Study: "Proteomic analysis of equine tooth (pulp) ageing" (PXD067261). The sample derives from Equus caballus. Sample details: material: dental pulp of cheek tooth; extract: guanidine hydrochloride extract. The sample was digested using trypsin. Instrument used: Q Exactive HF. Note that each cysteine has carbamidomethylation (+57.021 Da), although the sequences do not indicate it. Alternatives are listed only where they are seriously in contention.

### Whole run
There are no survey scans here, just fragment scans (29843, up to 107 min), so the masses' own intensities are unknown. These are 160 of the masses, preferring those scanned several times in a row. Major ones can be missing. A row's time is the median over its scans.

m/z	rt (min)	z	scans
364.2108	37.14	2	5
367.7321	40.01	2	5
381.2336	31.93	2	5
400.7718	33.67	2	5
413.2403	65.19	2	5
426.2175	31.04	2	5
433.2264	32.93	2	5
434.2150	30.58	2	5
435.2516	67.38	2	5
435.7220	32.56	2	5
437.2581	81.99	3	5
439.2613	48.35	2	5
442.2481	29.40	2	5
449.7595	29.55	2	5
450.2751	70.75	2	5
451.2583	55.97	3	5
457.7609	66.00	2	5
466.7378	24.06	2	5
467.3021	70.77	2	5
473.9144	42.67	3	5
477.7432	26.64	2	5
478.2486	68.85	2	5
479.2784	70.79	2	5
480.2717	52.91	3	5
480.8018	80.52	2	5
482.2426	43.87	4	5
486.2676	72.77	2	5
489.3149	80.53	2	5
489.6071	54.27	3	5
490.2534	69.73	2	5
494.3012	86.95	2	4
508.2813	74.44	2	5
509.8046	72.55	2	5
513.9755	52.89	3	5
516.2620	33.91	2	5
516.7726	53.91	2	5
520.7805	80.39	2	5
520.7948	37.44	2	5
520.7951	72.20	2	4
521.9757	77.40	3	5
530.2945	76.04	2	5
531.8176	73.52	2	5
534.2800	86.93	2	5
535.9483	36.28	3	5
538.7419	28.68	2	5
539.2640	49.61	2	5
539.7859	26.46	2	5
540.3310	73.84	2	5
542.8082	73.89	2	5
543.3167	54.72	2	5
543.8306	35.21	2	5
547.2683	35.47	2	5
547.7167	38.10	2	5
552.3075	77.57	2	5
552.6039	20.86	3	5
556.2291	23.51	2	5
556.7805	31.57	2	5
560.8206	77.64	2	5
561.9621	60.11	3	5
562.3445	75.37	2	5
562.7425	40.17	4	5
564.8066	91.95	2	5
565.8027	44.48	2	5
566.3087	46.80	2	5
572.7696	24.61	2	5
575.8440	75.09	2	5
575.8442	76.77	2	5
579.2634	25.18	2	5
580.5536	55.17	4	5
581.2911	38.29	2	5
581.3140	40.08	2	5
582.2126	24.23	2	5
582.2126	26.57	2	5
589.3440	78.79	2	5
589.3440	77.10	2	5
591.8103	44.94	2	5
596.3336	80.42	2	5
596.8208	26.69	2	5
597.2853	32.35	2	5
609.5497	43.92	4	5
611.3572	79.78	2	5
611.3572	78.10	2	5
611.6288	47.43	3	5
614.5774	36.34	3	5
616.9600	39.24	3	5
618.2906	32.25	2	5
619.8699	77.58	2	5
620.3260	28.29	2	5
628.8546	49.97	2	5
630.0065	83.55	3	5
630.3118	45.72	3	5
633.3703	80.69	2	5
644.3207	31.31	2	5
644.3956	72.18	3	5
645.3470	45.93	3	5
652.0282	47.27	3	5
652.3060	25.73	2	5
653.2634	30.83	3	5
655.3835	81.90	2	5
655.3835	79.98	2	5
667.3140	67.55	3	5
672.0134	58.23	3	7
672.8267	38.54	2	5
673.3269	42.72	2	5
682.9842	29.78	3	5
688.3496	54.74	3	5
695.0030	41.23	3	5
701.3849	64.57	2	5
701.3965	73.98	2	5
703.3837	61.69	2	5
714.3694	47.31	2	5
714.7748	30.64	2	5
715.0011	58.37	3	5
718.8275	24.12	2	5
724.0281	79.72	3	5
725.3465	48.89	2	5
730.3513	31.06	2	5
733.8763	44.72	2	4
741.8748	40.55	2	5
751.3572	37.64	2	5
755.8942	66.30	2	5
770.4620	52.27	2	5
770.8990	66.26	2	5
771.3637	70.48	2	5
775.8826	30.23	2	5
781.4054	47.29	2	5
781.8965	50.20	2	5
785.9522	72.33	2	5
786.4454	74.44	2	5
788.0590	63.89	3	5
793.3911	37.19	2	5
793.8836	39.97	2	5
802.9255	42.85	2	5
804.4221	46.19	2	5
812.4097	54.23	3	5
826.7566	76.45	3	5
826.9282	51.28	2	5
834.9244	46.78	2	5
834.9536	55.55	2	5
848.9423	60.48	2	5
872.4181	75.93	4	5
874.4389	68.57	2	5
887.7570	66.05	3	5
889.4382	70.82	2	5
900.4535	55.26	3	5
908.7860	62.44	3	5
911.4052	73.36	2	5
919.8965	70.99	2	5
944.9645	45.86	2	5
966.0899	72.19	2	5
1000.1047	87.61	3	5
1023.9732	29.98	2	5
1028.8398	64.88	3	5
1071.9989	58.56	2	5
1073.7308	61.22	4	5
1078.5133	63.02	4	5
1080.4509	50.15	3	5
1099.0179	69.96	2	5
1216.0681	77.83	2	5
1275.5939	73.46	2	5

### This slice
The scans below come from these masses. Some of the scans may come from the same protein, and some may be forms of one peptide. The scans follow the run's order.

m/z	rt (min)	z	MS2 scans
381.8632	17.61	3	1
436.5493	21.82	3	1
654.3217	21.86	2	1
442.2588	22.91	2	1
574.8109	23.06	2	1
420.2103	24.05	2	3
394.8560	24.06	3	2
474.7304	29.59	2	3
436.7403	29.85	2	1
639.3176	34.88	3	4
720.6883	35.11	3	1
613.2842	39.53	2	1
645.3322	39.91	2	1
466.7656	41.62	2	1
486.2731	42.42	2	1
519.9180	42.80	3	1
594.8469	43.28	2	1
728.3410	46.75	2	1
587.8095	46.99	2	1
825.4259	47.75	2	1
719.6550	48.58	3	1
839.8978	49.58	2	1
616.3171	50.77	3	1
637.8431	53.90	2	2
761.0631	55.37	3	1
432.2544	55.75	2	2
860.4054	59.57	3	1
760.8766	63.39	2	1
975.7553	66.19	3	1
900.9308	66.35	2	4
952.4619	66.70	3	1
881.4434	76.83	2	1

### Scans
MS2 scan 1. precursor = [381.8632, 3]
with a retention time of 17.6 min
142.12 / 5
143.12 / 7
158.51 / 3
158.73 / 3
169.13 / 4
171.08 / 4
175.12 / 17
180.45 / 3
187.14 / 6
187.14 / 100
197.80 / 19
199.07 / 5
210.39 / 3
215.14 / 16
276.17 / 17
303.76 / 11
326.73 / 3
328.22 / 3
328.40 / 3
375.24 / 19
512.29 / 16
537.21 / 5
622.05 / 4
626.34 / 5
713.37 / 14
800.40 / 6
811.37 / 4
Labelled peaks: 175.12 y1; 187.14 a2; 215.14 b2; 276.17 y2; 375.24 y3; 512.29 y4; 626.34 y5; 713.37 y6; 800.40 y7
Rank 1: TLESSNHVTR [almost certain]
Protein: Alpha-2-macroglobulin (A2M, F6RI47)

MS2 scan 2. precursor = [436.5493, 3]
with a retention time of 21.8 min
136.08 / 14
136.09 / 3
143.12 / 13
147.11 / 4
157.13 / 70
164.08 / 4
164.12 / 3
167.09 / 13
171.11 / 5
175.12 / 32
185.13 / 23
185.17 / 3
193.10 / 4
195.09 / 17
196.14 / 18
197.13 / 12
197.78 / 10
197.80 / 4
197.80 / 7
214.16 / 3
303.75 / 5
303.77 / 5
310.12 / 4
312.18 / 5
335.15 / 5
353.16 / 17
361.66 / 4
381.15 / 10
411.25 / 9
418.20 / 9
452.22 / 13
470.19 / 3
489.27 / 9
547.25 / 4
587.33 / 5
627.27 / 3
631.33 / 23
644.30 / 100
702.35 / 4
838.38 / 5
Labelled peaks: 143.12 int. VA-CO; 157.13 a2; 167.09 int. GH-CO; 171.11 int. VA; 175.12 y1; 185.13 b2; 195.09 int. GH; 310.12 int. DGH; 381.15 int. ADGH; 418.20 y3; 470.19 int. PENE; 547.25 y4; 627.27 y5-NH3; 644.30 y5; 838.38 y7
Rank 1: ALVADGHPENER [almost certain]
Protein: Spectrin beta chain (SPTBN1, F6UM00)

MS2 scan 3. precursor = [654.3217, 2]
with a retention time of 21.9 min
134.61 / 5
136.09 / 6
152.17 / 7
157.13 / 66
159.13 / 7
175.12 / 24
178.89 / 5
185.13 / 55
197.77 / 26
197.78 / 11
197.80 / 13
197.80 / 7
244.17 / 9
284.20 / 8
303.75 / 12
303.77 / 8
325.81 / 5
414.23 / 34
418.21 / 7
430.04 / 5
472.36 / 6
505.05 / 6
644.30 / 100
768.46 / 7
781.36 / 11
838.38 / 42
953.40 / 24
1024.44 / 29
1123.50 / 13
Same neutral mass as scan 2, in a different charge state and at about the same time. Recurring here: that scan's b2, y1, y3, y5 and y7.
Labelled peaks: 157.13 a2; 175.12 y1; 185.13 b2; 284.20 b3; 418.21 y3; 644.30 y5; 781.36 y6; 838.38 y7; 953.40 y8; 1024.44 y9; 1123.50 y10
Rank 1: ALVADGHPENER [almost certain]
Protein: Spectrin beta chain (SPTBN1, F6UM00)

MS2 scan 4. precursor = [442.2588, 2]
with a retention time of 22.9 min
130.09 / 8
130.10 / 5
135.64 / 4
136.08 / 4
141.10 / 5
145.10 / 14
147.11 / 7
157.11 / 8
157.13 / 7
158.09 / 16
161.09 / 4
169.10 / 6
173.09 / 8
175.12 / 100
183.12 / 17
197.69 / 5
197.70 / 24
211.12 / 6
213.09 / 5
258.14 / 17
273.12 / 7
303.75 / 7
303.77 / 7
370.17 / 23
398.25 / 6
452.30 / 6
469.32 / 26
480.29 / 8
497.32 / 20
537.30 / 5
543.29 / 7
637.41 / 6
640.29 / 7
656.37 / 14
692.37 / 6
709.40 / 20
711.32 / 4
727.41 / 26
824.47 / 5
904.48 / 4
Labelled peaks: -
Rank 1: none found

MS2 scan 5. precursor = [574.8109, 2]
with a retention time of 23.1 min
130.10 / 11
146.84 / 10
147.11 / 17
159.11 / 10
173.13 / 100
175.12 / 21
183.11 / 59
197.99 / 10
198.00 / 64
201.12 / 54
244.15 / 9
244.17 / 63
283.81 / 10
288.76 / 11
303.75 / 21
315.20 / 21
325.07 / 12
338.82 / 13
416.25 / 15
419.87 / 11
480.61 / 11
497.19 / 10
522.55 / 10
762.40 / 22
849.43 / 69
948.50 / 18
Labelled peaks: 147.11 y1; 173.13 a2; 183.11 b2-H2O; 201.12 b2; 244.17 y2; 315.20 y3; 416.25 y4; 762.40 y8; 849.43 y9; 948.50 y10
Rank 1: VTVSSASTTAPK [almost certain]
Protein: Immunoglobulin heavy constant mu (IGHM, A0A5F5PLA4)

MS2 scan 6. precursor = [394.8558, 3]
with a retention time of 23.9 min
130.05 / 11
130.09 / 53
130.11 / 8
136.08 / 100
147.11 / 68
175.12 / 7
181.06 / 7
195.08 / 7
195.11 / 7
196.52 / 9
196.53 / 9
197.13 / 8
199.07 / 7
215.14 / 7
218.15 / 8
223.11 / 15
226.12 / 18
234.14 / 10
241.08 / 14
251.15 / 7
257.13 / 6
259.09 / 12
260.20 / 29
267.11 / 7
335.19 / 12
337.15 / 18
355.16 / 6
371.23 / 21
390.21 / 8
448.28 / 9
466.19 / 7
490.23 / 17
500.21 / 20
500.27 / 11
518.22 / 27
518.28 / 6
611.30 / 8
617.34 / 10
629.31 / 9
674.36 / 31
Labelled peaks: 130.09 y1-NH3; 136.08 imm(Y); 147.11 y1; 241.08 int. EE-H2O; 259.09 int. EE; 260.20 y2; 355.16 b3-H2O; 371.23 y3-H2O; 500.27 y4-H2O; 518.22 b4-H2O; 518.28 y4; 629.31 y5-H2O
Rank 1: EDKYEEEIK [highly likely]
Protein: Tropomyosin 1 (TPM1, A0A3Q2GX84)

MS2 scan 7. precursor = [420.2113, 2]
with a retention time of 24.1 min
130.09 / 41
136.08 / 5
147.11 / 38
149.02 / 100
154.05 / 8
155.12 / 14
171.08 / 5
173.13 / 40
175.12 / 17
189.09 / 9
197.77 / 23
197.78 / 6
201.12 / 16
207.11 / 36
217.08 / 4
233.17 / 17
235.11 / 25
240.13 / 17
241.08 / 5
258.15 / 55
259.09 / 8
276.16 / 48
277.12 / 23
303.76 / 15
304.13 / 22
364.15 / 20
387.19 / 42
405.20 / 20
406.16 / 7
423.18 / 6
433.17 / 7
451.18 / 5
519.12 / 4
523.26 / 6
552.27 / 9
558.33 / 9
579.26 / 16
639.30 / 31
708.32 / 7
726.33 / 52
Labelled peaks: 130.09 y1-NH3; 147.11 y1; 173.13 a2; 201.12 b2; 207.11 int. SF-CO; 235.11 int. SF; 241.08 int. EE-H2O; 258.15 y2-H2O; 259.09 int. EE; 276.16 y2; 277.12 int. FE; 364.15 int. SFE; 387.19 y3-H2O; 405.20 y3; 406.16 int. FEE; 451.18 int. SSFE; 552.27 y4; 639.30 y5; 708.32 y6-H2O; 726.33 y6
Rank 1: LSSFEEK [almost certain]
Protein: Malate dehydrogenase (MDH2, F6TYW4)

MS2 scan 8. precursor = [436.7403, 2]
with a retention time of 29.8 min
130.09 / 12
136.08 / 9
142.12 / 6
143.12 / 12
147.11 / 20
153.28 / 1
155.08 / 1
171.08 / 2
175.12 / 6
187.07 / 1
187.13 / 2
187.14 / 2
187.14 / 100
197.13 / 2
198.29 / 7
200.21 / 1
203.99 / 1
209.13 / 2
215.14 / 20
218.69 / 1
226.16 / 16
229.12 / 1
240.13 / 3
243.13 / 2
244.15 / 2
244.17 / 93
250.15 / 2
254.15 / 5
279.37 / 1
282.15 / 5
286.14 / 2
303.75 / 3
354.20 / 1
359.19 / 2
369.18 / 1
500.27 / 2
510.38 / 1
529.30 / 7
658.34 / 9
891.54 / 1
Labelled peaks: 130.09 y1-NH3; 147.11 y1; 187.07 int. EG; 187.14 a2; 197.13 b2-H2O; 215.14 b2; 226.16 y2-H2O; 229.12 int. ID; 243.13 int. LE; 244.17 y2; 286.14 int. GID; 359.19 y3; 529.30 y5; 658.34 y6
Rank 1: TLEGIDPK [almost certain]
Protein: Rab GDP dissociation inhibitor (GDI2, A0A9L0TG45)

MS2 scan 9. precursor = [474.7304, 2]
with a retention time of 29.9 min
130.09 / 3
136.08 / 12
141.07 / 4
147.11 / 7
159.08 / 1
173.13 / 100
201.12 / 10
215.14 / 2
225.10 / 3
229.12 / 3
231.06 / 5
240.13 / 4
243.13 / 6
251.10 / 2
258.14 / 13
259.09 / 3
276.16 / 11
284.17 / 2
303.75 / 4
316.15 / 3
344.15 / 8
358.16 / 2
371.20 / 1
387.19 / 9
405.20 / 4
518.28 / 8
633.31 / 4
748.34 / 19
Labelled peaks: 130.09 y1-NH3; 147.11 y1; 258.14 y2-H2O; 276.16 y2; 387.19 y3-H2O; 405.20 y3; 518.28 y4
Rank 1: NRCLEEK [about even]; LSDAAMQGR [less likely]

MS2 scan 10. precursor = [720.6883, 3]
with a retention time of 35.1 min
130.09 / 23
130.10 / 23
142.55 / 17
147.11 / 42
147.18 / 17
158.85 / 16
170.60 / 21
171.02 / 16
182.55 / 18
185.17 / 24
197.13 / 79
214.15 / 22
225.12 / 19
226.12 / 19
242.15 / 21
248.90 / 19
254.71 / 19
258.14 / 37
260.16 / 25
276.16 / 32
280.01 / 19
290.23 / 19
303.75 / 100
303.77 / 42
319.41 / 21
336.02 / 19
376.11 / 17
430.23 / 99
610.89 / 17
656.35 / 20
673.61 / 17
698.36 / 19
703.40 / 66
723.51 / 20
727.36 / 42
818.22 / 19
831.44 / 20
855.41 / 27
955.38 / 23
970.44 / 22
Labelled peaks: -
Rank 1: unassigned

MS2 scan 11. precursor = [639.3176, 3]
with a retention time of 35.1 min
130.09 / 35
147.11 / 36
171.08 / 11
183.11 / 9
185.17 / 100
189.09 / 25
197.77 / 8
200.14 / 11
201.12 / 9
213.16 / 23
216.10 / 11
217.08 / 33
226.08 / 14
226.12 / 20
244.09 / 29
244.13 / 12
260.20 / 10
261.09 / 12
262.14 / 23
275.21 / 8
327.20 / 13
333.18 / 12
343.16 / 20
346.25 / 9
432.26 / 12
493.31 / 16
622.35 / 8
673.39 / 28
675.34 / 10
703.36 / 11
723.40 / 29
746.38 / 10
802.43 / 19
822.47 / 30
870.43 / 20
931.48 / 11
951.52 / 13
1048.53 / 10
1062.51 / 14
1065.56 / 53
Labelled peaks: 130.09 y1-NH3; 147.11 y1; 201.12 a2; 244.13 y2-H2O; 262.14 y2; 333.18 y3
Rank 1: LDKENAIDRAEQAEADK [less likely]; LDKENALDRAEQAEADK [less likely]
Protein: Tropomyosin 2 (TPM2, A0A3Q2ID93), if the peptide is right

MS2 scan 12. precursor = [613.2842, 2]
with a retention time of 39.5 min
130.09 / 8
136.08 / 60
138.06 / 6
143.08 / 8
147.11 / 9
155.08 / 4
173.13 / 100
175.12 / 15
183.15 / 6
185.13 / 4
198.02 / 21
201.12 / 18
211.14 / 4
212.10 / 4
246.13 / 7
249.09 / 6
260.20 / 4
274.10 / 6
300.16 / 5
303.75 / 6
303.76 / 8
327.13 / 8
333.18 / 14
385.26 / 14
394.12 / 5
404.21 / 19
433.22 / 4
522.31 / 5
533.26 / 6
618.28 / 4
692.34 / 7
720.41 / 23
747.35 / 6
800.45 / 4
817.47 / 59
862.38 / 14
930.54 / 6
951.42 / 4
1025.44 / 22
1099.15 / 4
Labelled peaks: 130.09 y1-NH3; 136.08 imm(Y); 147.11 y1; 173.13 a2; 201.12 b2; 300.16 int. VEA; 333.18 y3; 394.12 int. YDD; 404.21 y4; 533.26 y5; 747.35 y7; 862.38 y8; 1025.44 y9
Rank 1: SLYDDVEAGEK [almost certain]
Protein: Collagen alpha-1(XII) chain (COL12A1, A0A3Q2HPX3)

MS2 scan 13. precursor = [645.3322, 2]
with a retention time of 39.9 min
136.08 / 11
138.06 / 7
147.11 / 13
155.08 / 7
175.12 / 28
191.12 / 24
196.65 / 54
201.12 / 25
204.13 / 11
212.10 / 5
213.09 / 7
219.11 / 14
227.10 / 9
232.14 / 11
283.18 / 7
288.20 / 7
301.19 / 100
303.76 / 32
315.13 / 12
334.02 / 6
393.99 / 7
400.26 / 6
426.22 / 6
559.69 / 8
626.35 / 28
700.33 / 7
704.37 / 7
Labelled peaks: 147.11 y1; 155.08 int. PG; 191.12 a2; 204.13 y2; 219.11 b2; 227.10 int. PE; 283.18 y3-H2O; 301.19 y3; 400.26 y4; 626.35 y6
Rank 1: FAAAM(+15.99)GVPEVPGK [almost certain]
Protein: Isoaspartyl peptidase/L-asparaginase (ASRGL1, F6R089)

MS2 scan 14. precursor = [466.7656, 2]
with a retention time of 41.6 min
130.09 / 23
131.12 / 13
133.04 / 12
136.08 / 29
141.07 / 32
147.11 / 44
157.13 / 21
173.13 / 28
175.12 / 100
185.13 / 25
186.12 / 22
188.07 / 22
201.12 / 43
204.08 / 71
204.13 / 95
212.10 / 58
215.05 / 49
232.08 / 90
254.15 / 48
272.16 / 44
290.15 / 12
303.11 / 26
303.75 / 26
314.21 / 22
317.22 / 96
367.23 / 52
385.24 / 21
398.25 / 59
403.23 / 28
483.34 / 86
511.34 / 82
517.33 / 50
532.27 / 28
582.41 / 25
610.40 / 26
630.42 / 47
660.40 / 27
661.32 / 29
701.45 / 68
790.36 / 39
Labelled peaks: 130.09 y1-NH3; 133.04 imm(C(cam)); 147.11 y1; 186.12 y2-H2O; 204.08 a2; 204.13 y2; 232.08 b2; 254.15 int. AIS-H2O; 272.16 int. AIS; 303.11 b3; 314.21 int. ISI; 317.22 y3; 385.24 int. AISI; 517.33 y5; 630.42 y6; 701.45 y7
Rank 1: ACAISILGK [almost certain]
Protein: L-lactate dehydrogenase (LDHB, A0A3Q2LJK9)

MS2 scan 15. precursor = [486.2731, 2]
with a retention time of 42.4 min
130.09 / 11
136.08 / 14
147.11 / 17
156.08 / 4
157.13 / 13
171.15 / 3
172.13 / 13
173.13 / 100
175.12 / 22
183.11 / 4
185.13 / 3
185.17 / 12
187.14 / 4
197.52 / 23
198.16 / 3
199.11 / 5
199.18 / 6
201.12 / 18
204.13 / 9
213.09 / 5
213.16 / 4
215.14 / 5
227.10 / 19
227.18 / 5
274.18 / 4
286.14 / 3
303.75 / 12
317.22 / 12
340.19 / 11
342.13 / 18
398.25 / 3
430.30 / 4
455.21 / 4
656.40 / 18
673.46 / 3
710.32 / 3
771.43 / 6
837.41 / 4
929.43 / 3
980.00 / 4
Labelled peaks: 130.09 y1-NH3; 147.11 y1; 173.13 a2; 183.11 b2-H2O; 199.11 int. PE-CO; 199.18 int. IL-CO; 201.12 b2; 204.13 y2; 213.09 int. DP; 227.10 int. PE; 227.18 int. IL; 317.22 y3; 340.19 int. PEI; 342.13 int. DPE; 430.30 y4; 455.21 int. IDPE; 656.40 y6; 771.43 y7
Rank 1: SIDPEILGK [almost certain]
Protein: N-acetylglucosamine-6-sulfatase (GNS, A0A3Q2I189)

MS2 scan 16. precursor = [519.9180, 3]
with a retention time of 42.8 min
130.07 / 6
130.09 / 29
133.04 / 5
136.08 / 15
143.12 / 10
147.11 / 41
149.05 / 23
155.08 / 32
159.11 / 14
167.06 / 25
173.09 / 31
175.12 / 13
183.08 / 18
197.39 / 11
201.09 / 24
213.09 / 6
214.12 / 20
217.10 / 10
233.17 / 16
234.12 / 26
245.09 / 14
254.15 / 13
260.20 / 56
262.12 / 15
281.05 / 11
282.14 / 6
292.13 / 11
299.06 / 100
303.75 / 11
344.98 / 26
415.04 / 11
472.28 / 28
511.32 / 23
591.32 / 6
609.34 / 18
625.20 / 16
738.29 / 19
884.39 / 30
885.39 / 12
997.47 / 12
Labelled peaks: 130.09 y1-NH3; 133.04 imm(C(cam)); 147.11 y1; 173.09 a2; 183.08 b2-H2O; 201.09 b2; 260.20 y2; 282.14 b3-H2O; 472.28 y4; 591.32 y5-H2O; 609.34 y5; 884.39 y7; 997.47 y8
Rank 1: EAVNFICDHPDIK [almost certain]
Protein: Methylmalonate-semialdehyde/malonate-semialdehyde dehydrogenase [acylating], mitochondrial (ALDH6A1, A0A3Q2KSA1)

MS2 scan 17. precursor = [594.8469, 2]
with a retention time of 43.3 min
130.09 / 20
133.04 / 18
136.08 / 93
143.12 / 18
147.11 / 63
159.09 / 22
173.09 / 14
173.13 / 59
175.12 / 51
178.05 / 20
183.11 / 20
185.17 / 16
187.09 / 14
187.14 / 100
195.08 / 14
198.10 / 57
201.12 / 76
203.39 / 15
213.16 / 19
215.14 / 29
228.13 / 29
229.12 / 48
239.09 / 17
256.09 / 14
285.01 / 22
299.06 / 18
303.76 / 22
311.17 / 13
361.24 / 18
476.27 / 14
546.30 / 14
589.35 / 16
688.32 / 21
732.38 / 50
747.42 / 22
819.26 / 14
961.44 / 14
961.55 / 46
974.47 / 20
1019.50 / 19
Labelled peaks: 130.09 y1-NH3; 147.11 y1; 228.13 b2; 311.17 b3-H2O; 361.24 y3; 476.27 y4; 589.35 y5; 747.42 y7; 961.55 y9
Rank 1: VQTLSAIDTIK [almost certain]
Protein: Galectin (LGALSL, F6QJF1)

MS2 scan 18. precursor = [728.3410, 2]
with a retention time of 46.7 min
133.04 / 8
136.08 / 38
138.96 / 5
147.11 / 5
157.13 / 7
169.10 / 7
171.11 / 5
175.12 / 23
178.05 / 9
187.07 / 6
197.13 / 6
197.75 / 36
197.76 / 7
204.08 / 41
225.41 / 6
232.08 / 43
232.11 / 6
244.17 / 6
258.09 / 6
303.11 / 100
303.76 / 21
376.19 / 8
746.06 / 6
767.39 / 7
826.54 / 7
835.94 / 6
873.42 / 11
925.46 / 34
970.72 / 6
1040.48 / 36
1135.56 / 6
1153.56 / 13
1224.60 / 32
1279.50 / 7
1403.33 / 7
Labelled peaks: 133.04 a1; 136.08 imm(Y); 175.12 y1; 204.08 a2; 232.08 b2; 303.11 b3; 767.39 y6; 925.46 y8; 1040.48 y9; 1135.56 y10-H2O; 1153.56 y10; 1224.60 y11
Rank 1: CAALDGTIYCVGR [almost certain]
Protein: BTB domain-containing protein (LOC111771768, A0A3Q2KYR8)

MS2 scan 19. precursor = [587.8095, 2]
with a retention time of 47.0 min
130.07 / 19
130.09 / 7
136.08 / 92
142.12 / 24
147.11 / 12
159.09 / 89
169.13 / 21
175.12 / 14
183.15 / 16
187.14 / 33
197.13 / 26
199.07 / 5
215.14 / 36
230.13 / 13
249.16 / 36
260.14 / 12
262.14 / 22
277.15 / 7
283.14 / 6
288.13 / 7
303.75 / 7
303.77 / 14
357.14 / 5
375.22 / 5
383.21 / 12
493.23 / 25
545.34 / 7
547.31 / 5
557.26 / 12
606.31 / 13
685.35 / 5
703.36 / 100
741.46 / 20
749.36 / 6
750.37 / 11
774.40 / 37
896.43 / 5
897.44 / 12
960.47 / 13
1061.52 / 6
Labelled peaks: 130.09 y1-NH3; 147.11 y1; 159.09 imm(W); 187.14 a2; 197.13 b2-H2O; 215.14 b2; 260.14 int. TW-CO; 262.14 y2; 288.13 int. TW; 383.21 b3-H2O; 493.23 y5; 557.26 int. PLGSSD; 606.31 y6; 685.35 y7-H2O; 703.36 y7; 774.40 y8; 960.47 y9; 1061.52 y10
Rank 1: ITWAPLGSSDK [almost certain]
Protein: Collagen alpha-1(XII) chain (COL12A1, A0A3Q2HPX3)

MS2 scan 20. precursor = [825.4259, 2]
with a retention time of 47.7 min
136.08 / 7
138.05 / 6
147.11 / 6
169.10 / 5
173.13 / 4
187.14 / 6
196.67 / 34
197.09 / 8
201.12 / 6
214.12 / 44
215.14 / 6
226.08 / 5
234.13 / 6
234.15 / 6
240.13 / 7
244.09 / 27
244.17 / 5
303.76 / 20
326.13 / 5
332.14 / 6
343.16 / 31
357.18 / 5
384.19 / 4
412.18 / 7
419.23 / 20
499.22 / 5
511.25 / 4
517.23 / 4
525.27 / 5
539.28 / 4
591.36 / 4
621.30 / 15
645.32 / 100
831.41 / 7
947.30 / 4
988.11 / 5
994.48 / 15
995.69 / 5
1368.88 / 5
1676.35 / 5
Labelled peaks: 136.08 imm(Y); 147.11 y1; 173.13 int. LS-CO; 197.09 b2-NH3; 201.12 int. LS; 214.12 b2; 226.08 int. NE-H2O; 234.15 y2; 244.09 int. NE; 326.13 b3-NH3; 343.16 b3; 357.18 int. NEL; 412.18 int. PEGQ; 419.23 y4; 499.22 int. PEGQS; 525.27 b5-H2O; 645.32 y6; 831.41 y8; 994.48 y9
Rank 1: VNELSLYSVPEGQSK [almost certain]
Protein: MICOS complex subunit (APOO, A0A9L0SNQ2)

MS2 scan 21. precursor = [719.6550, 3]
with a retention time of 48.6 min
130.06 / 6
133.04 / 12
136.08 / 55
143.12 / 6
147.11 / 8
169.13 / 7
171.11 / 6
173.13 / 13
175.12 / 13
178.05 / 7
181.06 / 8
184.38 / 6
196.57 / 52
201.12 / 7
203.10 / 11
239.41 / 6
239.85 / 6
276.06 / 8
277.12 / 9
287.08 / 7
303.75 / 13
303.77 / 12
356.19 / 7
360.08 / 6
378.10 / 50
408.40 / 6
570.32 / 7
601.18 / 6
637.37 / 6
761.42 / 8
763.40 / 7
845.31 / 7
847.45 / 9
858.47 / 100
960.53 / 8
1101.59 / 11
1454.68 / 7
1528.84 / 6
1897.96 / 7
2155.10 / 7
Labelled peaks: 133.04 imm(C(cam)); 175.12 y1; 360.08 b3-H2O; 378.10 b3; 761.42 y6; 858.47 y7; 1101.59 y10
Rank 1: DDM(+15.99)IFEECGSVPSELKER [highly likely]
Protein: Sodium/potassium-transporting ATPase subunit beta (ATP1B1, F6PN44)

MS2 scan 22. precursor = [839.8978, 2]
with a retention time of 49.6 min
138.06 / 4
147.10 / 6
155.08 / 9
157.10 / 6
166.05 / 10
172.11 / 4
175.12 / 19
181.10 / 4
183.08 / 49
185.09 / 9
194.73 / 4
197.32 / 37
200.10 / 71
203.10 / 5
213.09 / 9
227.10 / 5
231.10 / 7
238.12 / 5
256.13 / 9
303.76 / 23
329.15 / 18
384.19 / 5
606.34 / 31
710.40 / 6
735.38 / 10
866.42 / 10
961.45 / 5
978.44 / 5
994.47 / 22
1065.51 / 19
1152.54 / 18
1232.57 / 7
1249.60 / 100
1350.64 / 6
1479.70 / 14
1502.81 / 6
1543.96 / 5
Labelled peaks: 157.10 int. PS-CO; 172.11 a2; 175.12 y1; 183.08 b2-NH3; 185.09 int. PS; 200.10 b2; 203.10 int. ET-CO; 213.09 int. ET-H2O; 231.10 int. ET; 238.12 int. PSA-H2O; 256.13 int. PSA; 329.15 b3; 384.19 int. PSAQ; 606.34 y5; 735.38 y6; 866.42 y7; 994.47 y8; 1065.51 y9; 1152.54 y10; 1232.57 y11-NH3; 1249.60 y11; 1350.64 y12; 1479.70 y13
Rank 1: AQETPSAQMEGFLNR [almost certain]
Protein: Spectrin beta chain (SPTBN1, F6UM00)

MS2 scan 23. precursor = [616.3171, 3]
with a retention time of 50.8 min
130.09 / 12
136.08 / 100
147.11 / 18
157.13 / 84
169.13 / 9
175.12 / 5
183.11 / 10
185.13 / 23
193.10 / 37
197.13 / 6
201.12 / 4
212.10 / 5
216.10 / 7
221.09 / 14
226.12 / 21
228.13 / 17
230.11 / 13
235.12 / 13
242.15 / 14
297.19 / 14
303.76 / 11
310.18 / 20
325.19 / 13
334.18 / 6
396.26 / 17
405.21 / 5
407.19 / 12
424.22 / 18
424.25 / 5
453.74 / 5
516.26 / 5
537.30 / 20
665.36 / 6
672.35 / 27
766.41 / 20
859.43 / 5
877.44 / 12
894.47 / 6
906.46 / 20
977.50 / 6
Labelled peaks: 130.09 y1-NH3; 136.08 imm(Y); 147.11 y1; 157.13 a2; 185.13 b2; 193.10 int. GY-CO; 212.10 int. QT-H2O; 216.10 int. NT; 221.09 int. GY; 228.13 int. LN; 230.11 int. QT; 242.15 b3; 310.18 y2; 334.18 int. IGY; 405.21 b4; 407.19 y3-NH3; 424.22 y3; 537.30 y4; 665.36 y5; 766.41 y6; 877.44 y7-NH3; 894.47 y7
Rank 1: AIGYLNTGYQTQLNYK [almost certain]
Protein: Alpha-2-macroglobulin (A2M, F6RI47)

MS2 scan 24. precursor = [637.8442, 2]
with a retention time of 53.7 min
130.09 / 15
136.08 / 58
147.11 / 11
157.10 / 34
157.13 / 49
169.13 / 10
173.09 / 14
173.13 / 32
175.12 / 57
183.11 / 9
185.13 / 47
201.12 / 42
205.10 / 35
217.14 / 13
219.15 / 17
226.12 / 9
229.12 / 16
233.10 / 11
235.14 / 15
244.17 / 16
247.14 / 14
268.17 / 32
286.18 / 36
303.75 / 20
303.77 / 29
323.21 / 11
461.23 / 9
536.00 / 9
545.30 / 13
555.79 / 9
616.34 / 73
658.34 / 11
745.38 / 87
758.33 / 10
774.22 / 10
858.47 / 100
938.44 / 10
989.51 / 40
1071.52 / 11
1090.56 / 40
Labelled peaks: 157.13 a2; 173.09 int. AT; 175.12 y1; 185.13 b2; 205.10 int. TM-CO; 233.10 int. TM; 268.17 b3-H2O; 286.18 b3; 545.30 y4; 616.34 y5; 745.38 y6; 858.47 y7; 989.51 y8; 1090.56 y9
Rank 1: LATMLEALQER [almost certain]
Protein: Caveolae associated protein 3 (CAVIN3, F7DT73)

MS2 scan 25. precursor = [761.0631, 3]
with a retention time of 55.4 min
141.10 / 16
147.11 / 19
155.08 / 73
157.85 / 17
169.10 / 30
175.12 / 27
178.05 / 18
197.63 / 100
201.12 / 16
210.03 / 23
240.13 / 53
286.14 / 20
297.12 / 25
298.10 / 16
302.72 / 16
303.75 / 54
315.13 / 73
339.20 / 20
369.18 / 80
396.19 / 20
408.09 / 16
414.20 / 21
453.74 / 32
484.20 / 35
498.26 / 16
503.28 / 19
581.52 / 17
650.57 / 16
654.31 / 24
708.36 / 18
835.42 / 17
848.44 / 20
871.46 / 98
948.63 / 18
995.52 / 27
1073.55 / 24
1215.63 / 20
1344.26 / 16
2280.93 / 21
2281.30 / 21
Labelled peaks: 147.11 y1; 201.12 y2-NH3; 240.13 int. PAA; 286.14 int. ADV; 297.12 b3-H2O; 298.10 b3-NH3; 315.13 b3; 339.20 int. VPAA; 369.18 int. PAAE; 396.19 b4-H2O; 414.20 b4; 484.20 int. PAAED; 503.28 y5; 835.42 b9-H2O; 871.46 y9; 995.52 b11; 1073.55 y11; 1215.63 y13
Rank 1: QADVPAAVTAAAAATTPAAEDVAAK [highly likely]
Protein: Neuromodulin (GAP43, A0A5F5PTB2)

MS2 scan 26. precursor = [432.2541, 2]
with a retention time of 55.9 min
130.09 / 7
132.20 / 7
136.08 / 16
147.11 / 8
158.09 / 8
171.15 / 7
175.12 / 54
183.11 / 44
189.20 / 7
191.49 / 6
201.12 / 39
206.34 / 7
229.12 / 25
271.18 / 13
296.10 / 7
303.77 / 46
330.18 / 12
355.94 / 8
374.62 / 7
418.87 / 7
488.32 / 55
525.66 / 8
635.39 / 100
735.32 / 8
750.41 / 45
Labelled peaks: 158.09 y1-NH3; 175.12 y1; 201.12 a2; 229.12 b2; 271.18 y2-NH3; 488.32 y4; 635.39 y5; 750.41 y6
Rank 1: LDFSLIR [almost certain]
Protein: Bifunctional purine biosynthesis protein ATIC (ATIC, F7C555)

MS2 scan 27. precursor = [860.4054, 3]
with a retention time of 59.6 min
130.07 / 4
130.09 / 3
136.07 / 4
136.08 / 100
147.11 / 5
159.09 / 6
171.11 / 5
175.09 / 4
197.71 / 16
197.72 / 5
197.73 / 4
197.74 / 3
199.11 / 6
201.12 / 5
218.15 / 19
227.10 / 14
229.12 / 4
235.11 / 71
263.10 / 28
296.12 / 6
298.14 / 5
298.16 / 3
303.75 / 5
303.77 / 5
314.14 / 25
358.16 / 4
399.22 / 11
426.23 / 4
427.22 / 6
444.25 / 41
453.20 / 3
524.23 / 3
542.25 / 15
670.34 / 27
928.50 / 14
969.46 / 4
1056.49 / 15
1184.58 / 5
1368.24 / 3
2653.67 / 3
Labelled peaks: 130.09 y1-NH3; 136.08 imm(Y); 147.11 y1; 159.09 imm(W); 171.11 int. PT-CO; 199.11 int. PT; 201.12 y2-NH3; 218.15 y2; 227.10 int. PE; 229.12 int. DI; 235.11 a2; 263.10 b2; 296.12 int. PTD-H2O; 298.14 int. PEA; 314.14 int. PTD; 358.16 int. DIE; 426.23 y4-H2O; 427.22 y4-NH3; 444.25 y4; 453.20 int. PEPE; 524.23 int. PEPEA; 542.25 int. PTDID; 670.34 y6; 969.46 y9; 1056.49 y10; 1184.58 y11
Rank 1: DFYPTDIDIEWKSNGQPEPEAK [highly likely]
Protein: Immunoglobulin heavy constant mu (IGHM, A0A5F5PLA4)

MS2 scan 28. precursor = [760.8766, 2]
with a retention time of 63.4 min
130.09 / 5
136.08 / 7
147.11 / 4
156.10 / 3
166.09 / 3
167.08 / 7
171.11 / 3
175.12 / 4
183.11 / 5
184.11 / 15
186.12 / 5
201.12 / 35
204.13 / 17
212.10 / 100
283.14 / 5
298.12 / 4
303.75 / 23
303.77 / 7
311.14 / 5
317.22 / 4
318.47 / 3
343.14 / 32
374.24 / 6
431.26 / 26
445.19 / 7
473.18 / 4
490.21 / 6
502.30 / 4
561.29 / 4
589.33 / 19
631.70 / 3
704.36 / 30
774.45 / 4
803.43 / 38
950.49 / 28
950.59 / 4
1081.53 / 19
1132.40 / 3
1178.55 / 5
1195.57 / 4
Labelled peaks: 130.09 y1-NH3; 147.11 y1; 171.11 int. GL; 184.11 int. PN-CO; 186.12 y2-H2O; 201.12 a2; 204.13 y2; 212.10 int. PN; 317.22 y3; 343.14 int. PNM; 374.24 y4; 431.26 y5; 490.21 int. PNMF; 502.30 y6; 589.33 y7; 704.36 y8; 803.43 y9; 950.49 y10; 1081.53 y11; 1178.55 y12-NH3; 1195.57 y12
Rank 1: DIPNMFVDSAGGLGK [almost certain]
Protein: Erlin-2 (ERLIN2, F6S8T9)

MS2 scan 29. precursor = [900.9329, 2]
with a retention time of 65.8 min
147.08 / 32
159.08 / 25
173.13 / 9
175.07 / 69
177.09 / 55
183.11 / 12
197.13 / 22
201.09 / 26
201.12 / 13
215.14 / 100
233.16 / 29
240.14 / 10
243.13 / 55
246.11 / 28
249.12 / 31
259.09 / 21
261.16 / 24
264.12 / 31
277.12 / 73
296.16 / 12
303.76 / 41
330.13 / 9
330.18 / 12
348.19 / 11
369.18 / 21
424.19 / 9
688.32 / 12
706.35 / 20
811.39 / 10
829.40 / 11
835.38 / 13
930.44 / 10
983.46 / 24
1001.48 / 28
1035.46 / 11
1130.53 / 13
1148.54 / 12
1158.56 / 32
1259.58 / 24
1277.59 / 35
Labelled peaks: 147.08 int. SS-CO; 159.08 y2-H2O; 173.13 int. LS-CO; 175.07 int. SS; 177.09 y2; 183.11 int. LS-H2O; 201.09 int. AE; 201.12 int. LS; 215.14 a2; 233.16 int. FL-CO; 243.13 b2; 246.11 y3-H2O; 249.12 int. FE-CO; 259.09 int. EE; 261.16 int. FL; 264.12 y3; 277.12 int. FE; 296.16 b3-H2O; 330.13 int. AEE; 330.18 int. FLS-H2O; 348.19 int. FLS; 424.19 int. FEF; 811.39 b7-H2O; 829.40 b7; 930.44 b8; 983.46 b9-H2O; 1001.48 b9; 1130.53 b10-H2O; 1148.54 b10; 1259.58 b11-H2O; 1277.59 b11
Rank 1: ELAEEKETAFEFLSSA [almost certain]
Protein: Malate dehydrogenase (MDH1, A0A9L0S5Z4)

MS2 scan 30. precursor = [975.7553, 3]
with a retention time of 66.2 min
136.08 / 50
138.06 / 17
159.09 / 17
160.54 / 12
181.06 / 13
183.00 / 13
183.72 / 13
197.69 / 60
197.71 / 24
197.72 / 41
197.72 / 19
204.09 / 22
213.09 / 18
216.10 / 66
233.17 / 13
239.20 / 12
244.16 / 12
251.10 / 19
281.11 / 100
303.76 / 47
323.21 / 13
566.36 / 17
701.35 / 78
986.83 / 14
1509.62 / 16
Labelled peaks: 136.08 imm(Y); 159.09 imm(W); 216.10 b2; 701.35 y6; 1509.62 y12
Rank 1: SQMYSADYDQILPDCYSWPEEAQK isolated at M+1 [about even]
Protein: Malic enzyme (ME1, A0A3Q2LP79), if the peptide is right

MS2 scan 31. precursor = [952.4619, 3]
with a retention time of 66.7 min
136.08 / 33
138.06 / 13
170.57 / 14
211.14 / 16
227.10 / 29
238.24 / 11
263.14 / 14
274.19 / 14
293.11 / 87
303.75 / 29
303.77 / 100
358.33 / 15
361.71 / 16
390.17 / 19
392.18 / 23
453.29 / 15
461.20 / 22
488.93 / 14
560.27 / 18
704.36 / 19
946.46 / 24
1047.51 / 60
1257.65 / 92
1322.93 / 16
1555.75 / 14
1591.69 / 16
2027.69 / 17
Labelled peaks: 136.08 imm(Y); 211.14 int. PL; 227.10 int. PE; 274.19 y2; 293.11 b2; 390.17 int. PEY; 392.18 b3; 461.20 b4-H2O; 560.27 b5-H2O; 704.36 y6; 946.46 y9; 1047.51 y10; 1257.65 y12
Rank 1: YEVSVVPEYFSGPGSPLTGNAATEEVR [highly likely]
Protein: Collagen alpha-1(XII) chain (COL12A1, A0A3Q2HPX3)

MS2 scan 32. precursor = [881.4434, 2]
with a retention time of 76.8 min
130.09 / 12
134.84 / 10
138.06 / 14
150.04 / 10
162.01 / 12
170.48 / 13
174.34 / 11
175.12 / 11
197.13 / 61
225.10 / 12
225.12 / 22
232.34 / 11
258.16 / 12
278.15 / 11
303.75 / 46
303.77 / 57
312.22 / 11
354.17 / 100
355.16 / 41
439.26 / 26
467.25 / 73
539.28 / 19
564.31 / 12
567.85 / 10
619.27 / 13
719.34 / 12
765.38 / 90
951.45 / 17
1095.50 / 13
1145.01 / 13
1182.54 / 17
Labelled peaks: 130.09 y1-NH3; 197.13 a2; 225.12 b2; 354.17 b3; 355.16 int. PEQ; 439.26 a4; 467.25 b4; 539.28 y4; 765.38 y6; 951.45 y7; 1095.50 y9; 1182.54 y10
Rank 1: (-17.03)-QIEILSGSWPEQTYK [almost certain]
Protein: Complement factor H (CFH, F7E3H8)

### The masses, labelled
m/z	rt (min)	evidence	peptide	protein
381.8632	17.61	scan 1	TLESSNHVTR	A2M
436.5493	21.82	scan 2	ALVADGHPENER	SPTBN1
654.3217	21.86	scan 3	ALVADGHPENER	SPTBN1
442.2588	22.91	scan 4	not assigned	-
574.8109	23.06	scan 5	VTVSSASTTAPK	IGHM
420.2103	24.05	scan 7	LSSFEEK	MDH2
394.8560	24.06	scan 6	EDKYEEEIK	TPM1
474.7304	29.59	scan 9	NRCLEEK (only a guess)	-
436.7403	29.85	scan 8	TLEGIDPK	GDI2
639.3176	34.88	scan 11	LDKENAIDRAEQAEADK (only a guess)	TPM2, if the peptide is right
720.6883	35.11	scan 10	not assigned	-
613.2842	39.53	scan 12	SLYDDVEAGEK	COL12A1
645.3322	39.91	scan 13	FAAAM(+15.99)GVPEVPGK	ASRGL1
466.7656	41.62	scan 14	ACAISILGK	LDHB
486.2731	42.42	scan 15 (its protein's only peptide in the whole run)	SIDPEILGK	GNS (rests on one peptide)
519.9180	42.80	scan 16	EAVNFICDHPDIK	ALDH6A1
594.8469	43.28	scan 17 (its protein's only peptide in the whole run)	VQTLSAIDTIK	LGALSL (rests on one peptide)
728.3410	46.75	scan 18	CAALDGTIYCVGR	BTB domain-containing protein (A0A3Q2KYR8)
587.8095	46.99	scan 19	ITWAPLGSSDK	COL12A1
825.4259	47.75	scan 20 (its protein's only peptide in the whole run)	VNELSLYSVPEGQSK	APOO (rests on one peptide)
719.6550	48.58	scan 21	DDM(+15.99)IFEECGSVPSELKER	ATP1B1
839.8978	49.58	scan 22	AQETPSAQMEGFLNR	SPTBN1
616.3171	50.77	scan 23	AIGYLNTGYQTQLNYK	A2M
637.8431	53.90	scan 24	LATMLEALQER	CAVIN3
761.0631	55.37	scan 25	QADVPAAVTAAAAATTPAAEDVAAK	GAP43
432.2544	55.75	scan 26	LDFSLIR	ATIC
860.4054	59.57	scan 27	DFYPTDIDIEWKSNGQPEPEAK	IGHM
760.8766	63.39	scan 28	DIPNMFVDSAGGLGK	ERLIN2
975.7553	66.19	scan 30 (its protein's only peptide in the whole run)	SQMYSADYDQILPDCYSWPEEAQK isolated at M+1 (uncertain)	ME1, if the peptide is right (rests on one peptide)
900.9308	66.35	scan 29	ELAEEKETAFEFLSSA	MDH1
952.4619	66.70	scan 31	YEVSVVPEYFSGPGSPLTGNAATEEVR	COL12A1
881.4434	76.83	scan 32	(-17.03)-QIEILSGSWPEQTYK	CFH

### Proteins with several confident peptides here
- Scans 1 and 23: 2 peptides of Alpha-2-macroglobulin (A2M, F6RI47). These scans cover residues 1007-1022 and 1400-1409 of its 1476 residues.
- Scans 2, 3 and 22: 2 peptides of Spectrin beta chain (SPTBN1, F6UM00). These scans cover residues 1644-1655 and 2179-2193 of its 2351 residues.
- Scans 5 and 27: 2 peptides of Immunoglobulin heavy constant mu (IGHM, A0A5F5PLA4). These scans cover residues 126-137 and 378-399 of its 525 residues.
- Scans 12, 19 and 31: 3 peptides of Collagen alpha-1(XII) chain (COL12A1, A0A3Q2HPX3). These scans cover residues 788-814, 941-951 and 1687-1697 of its 3120 residues.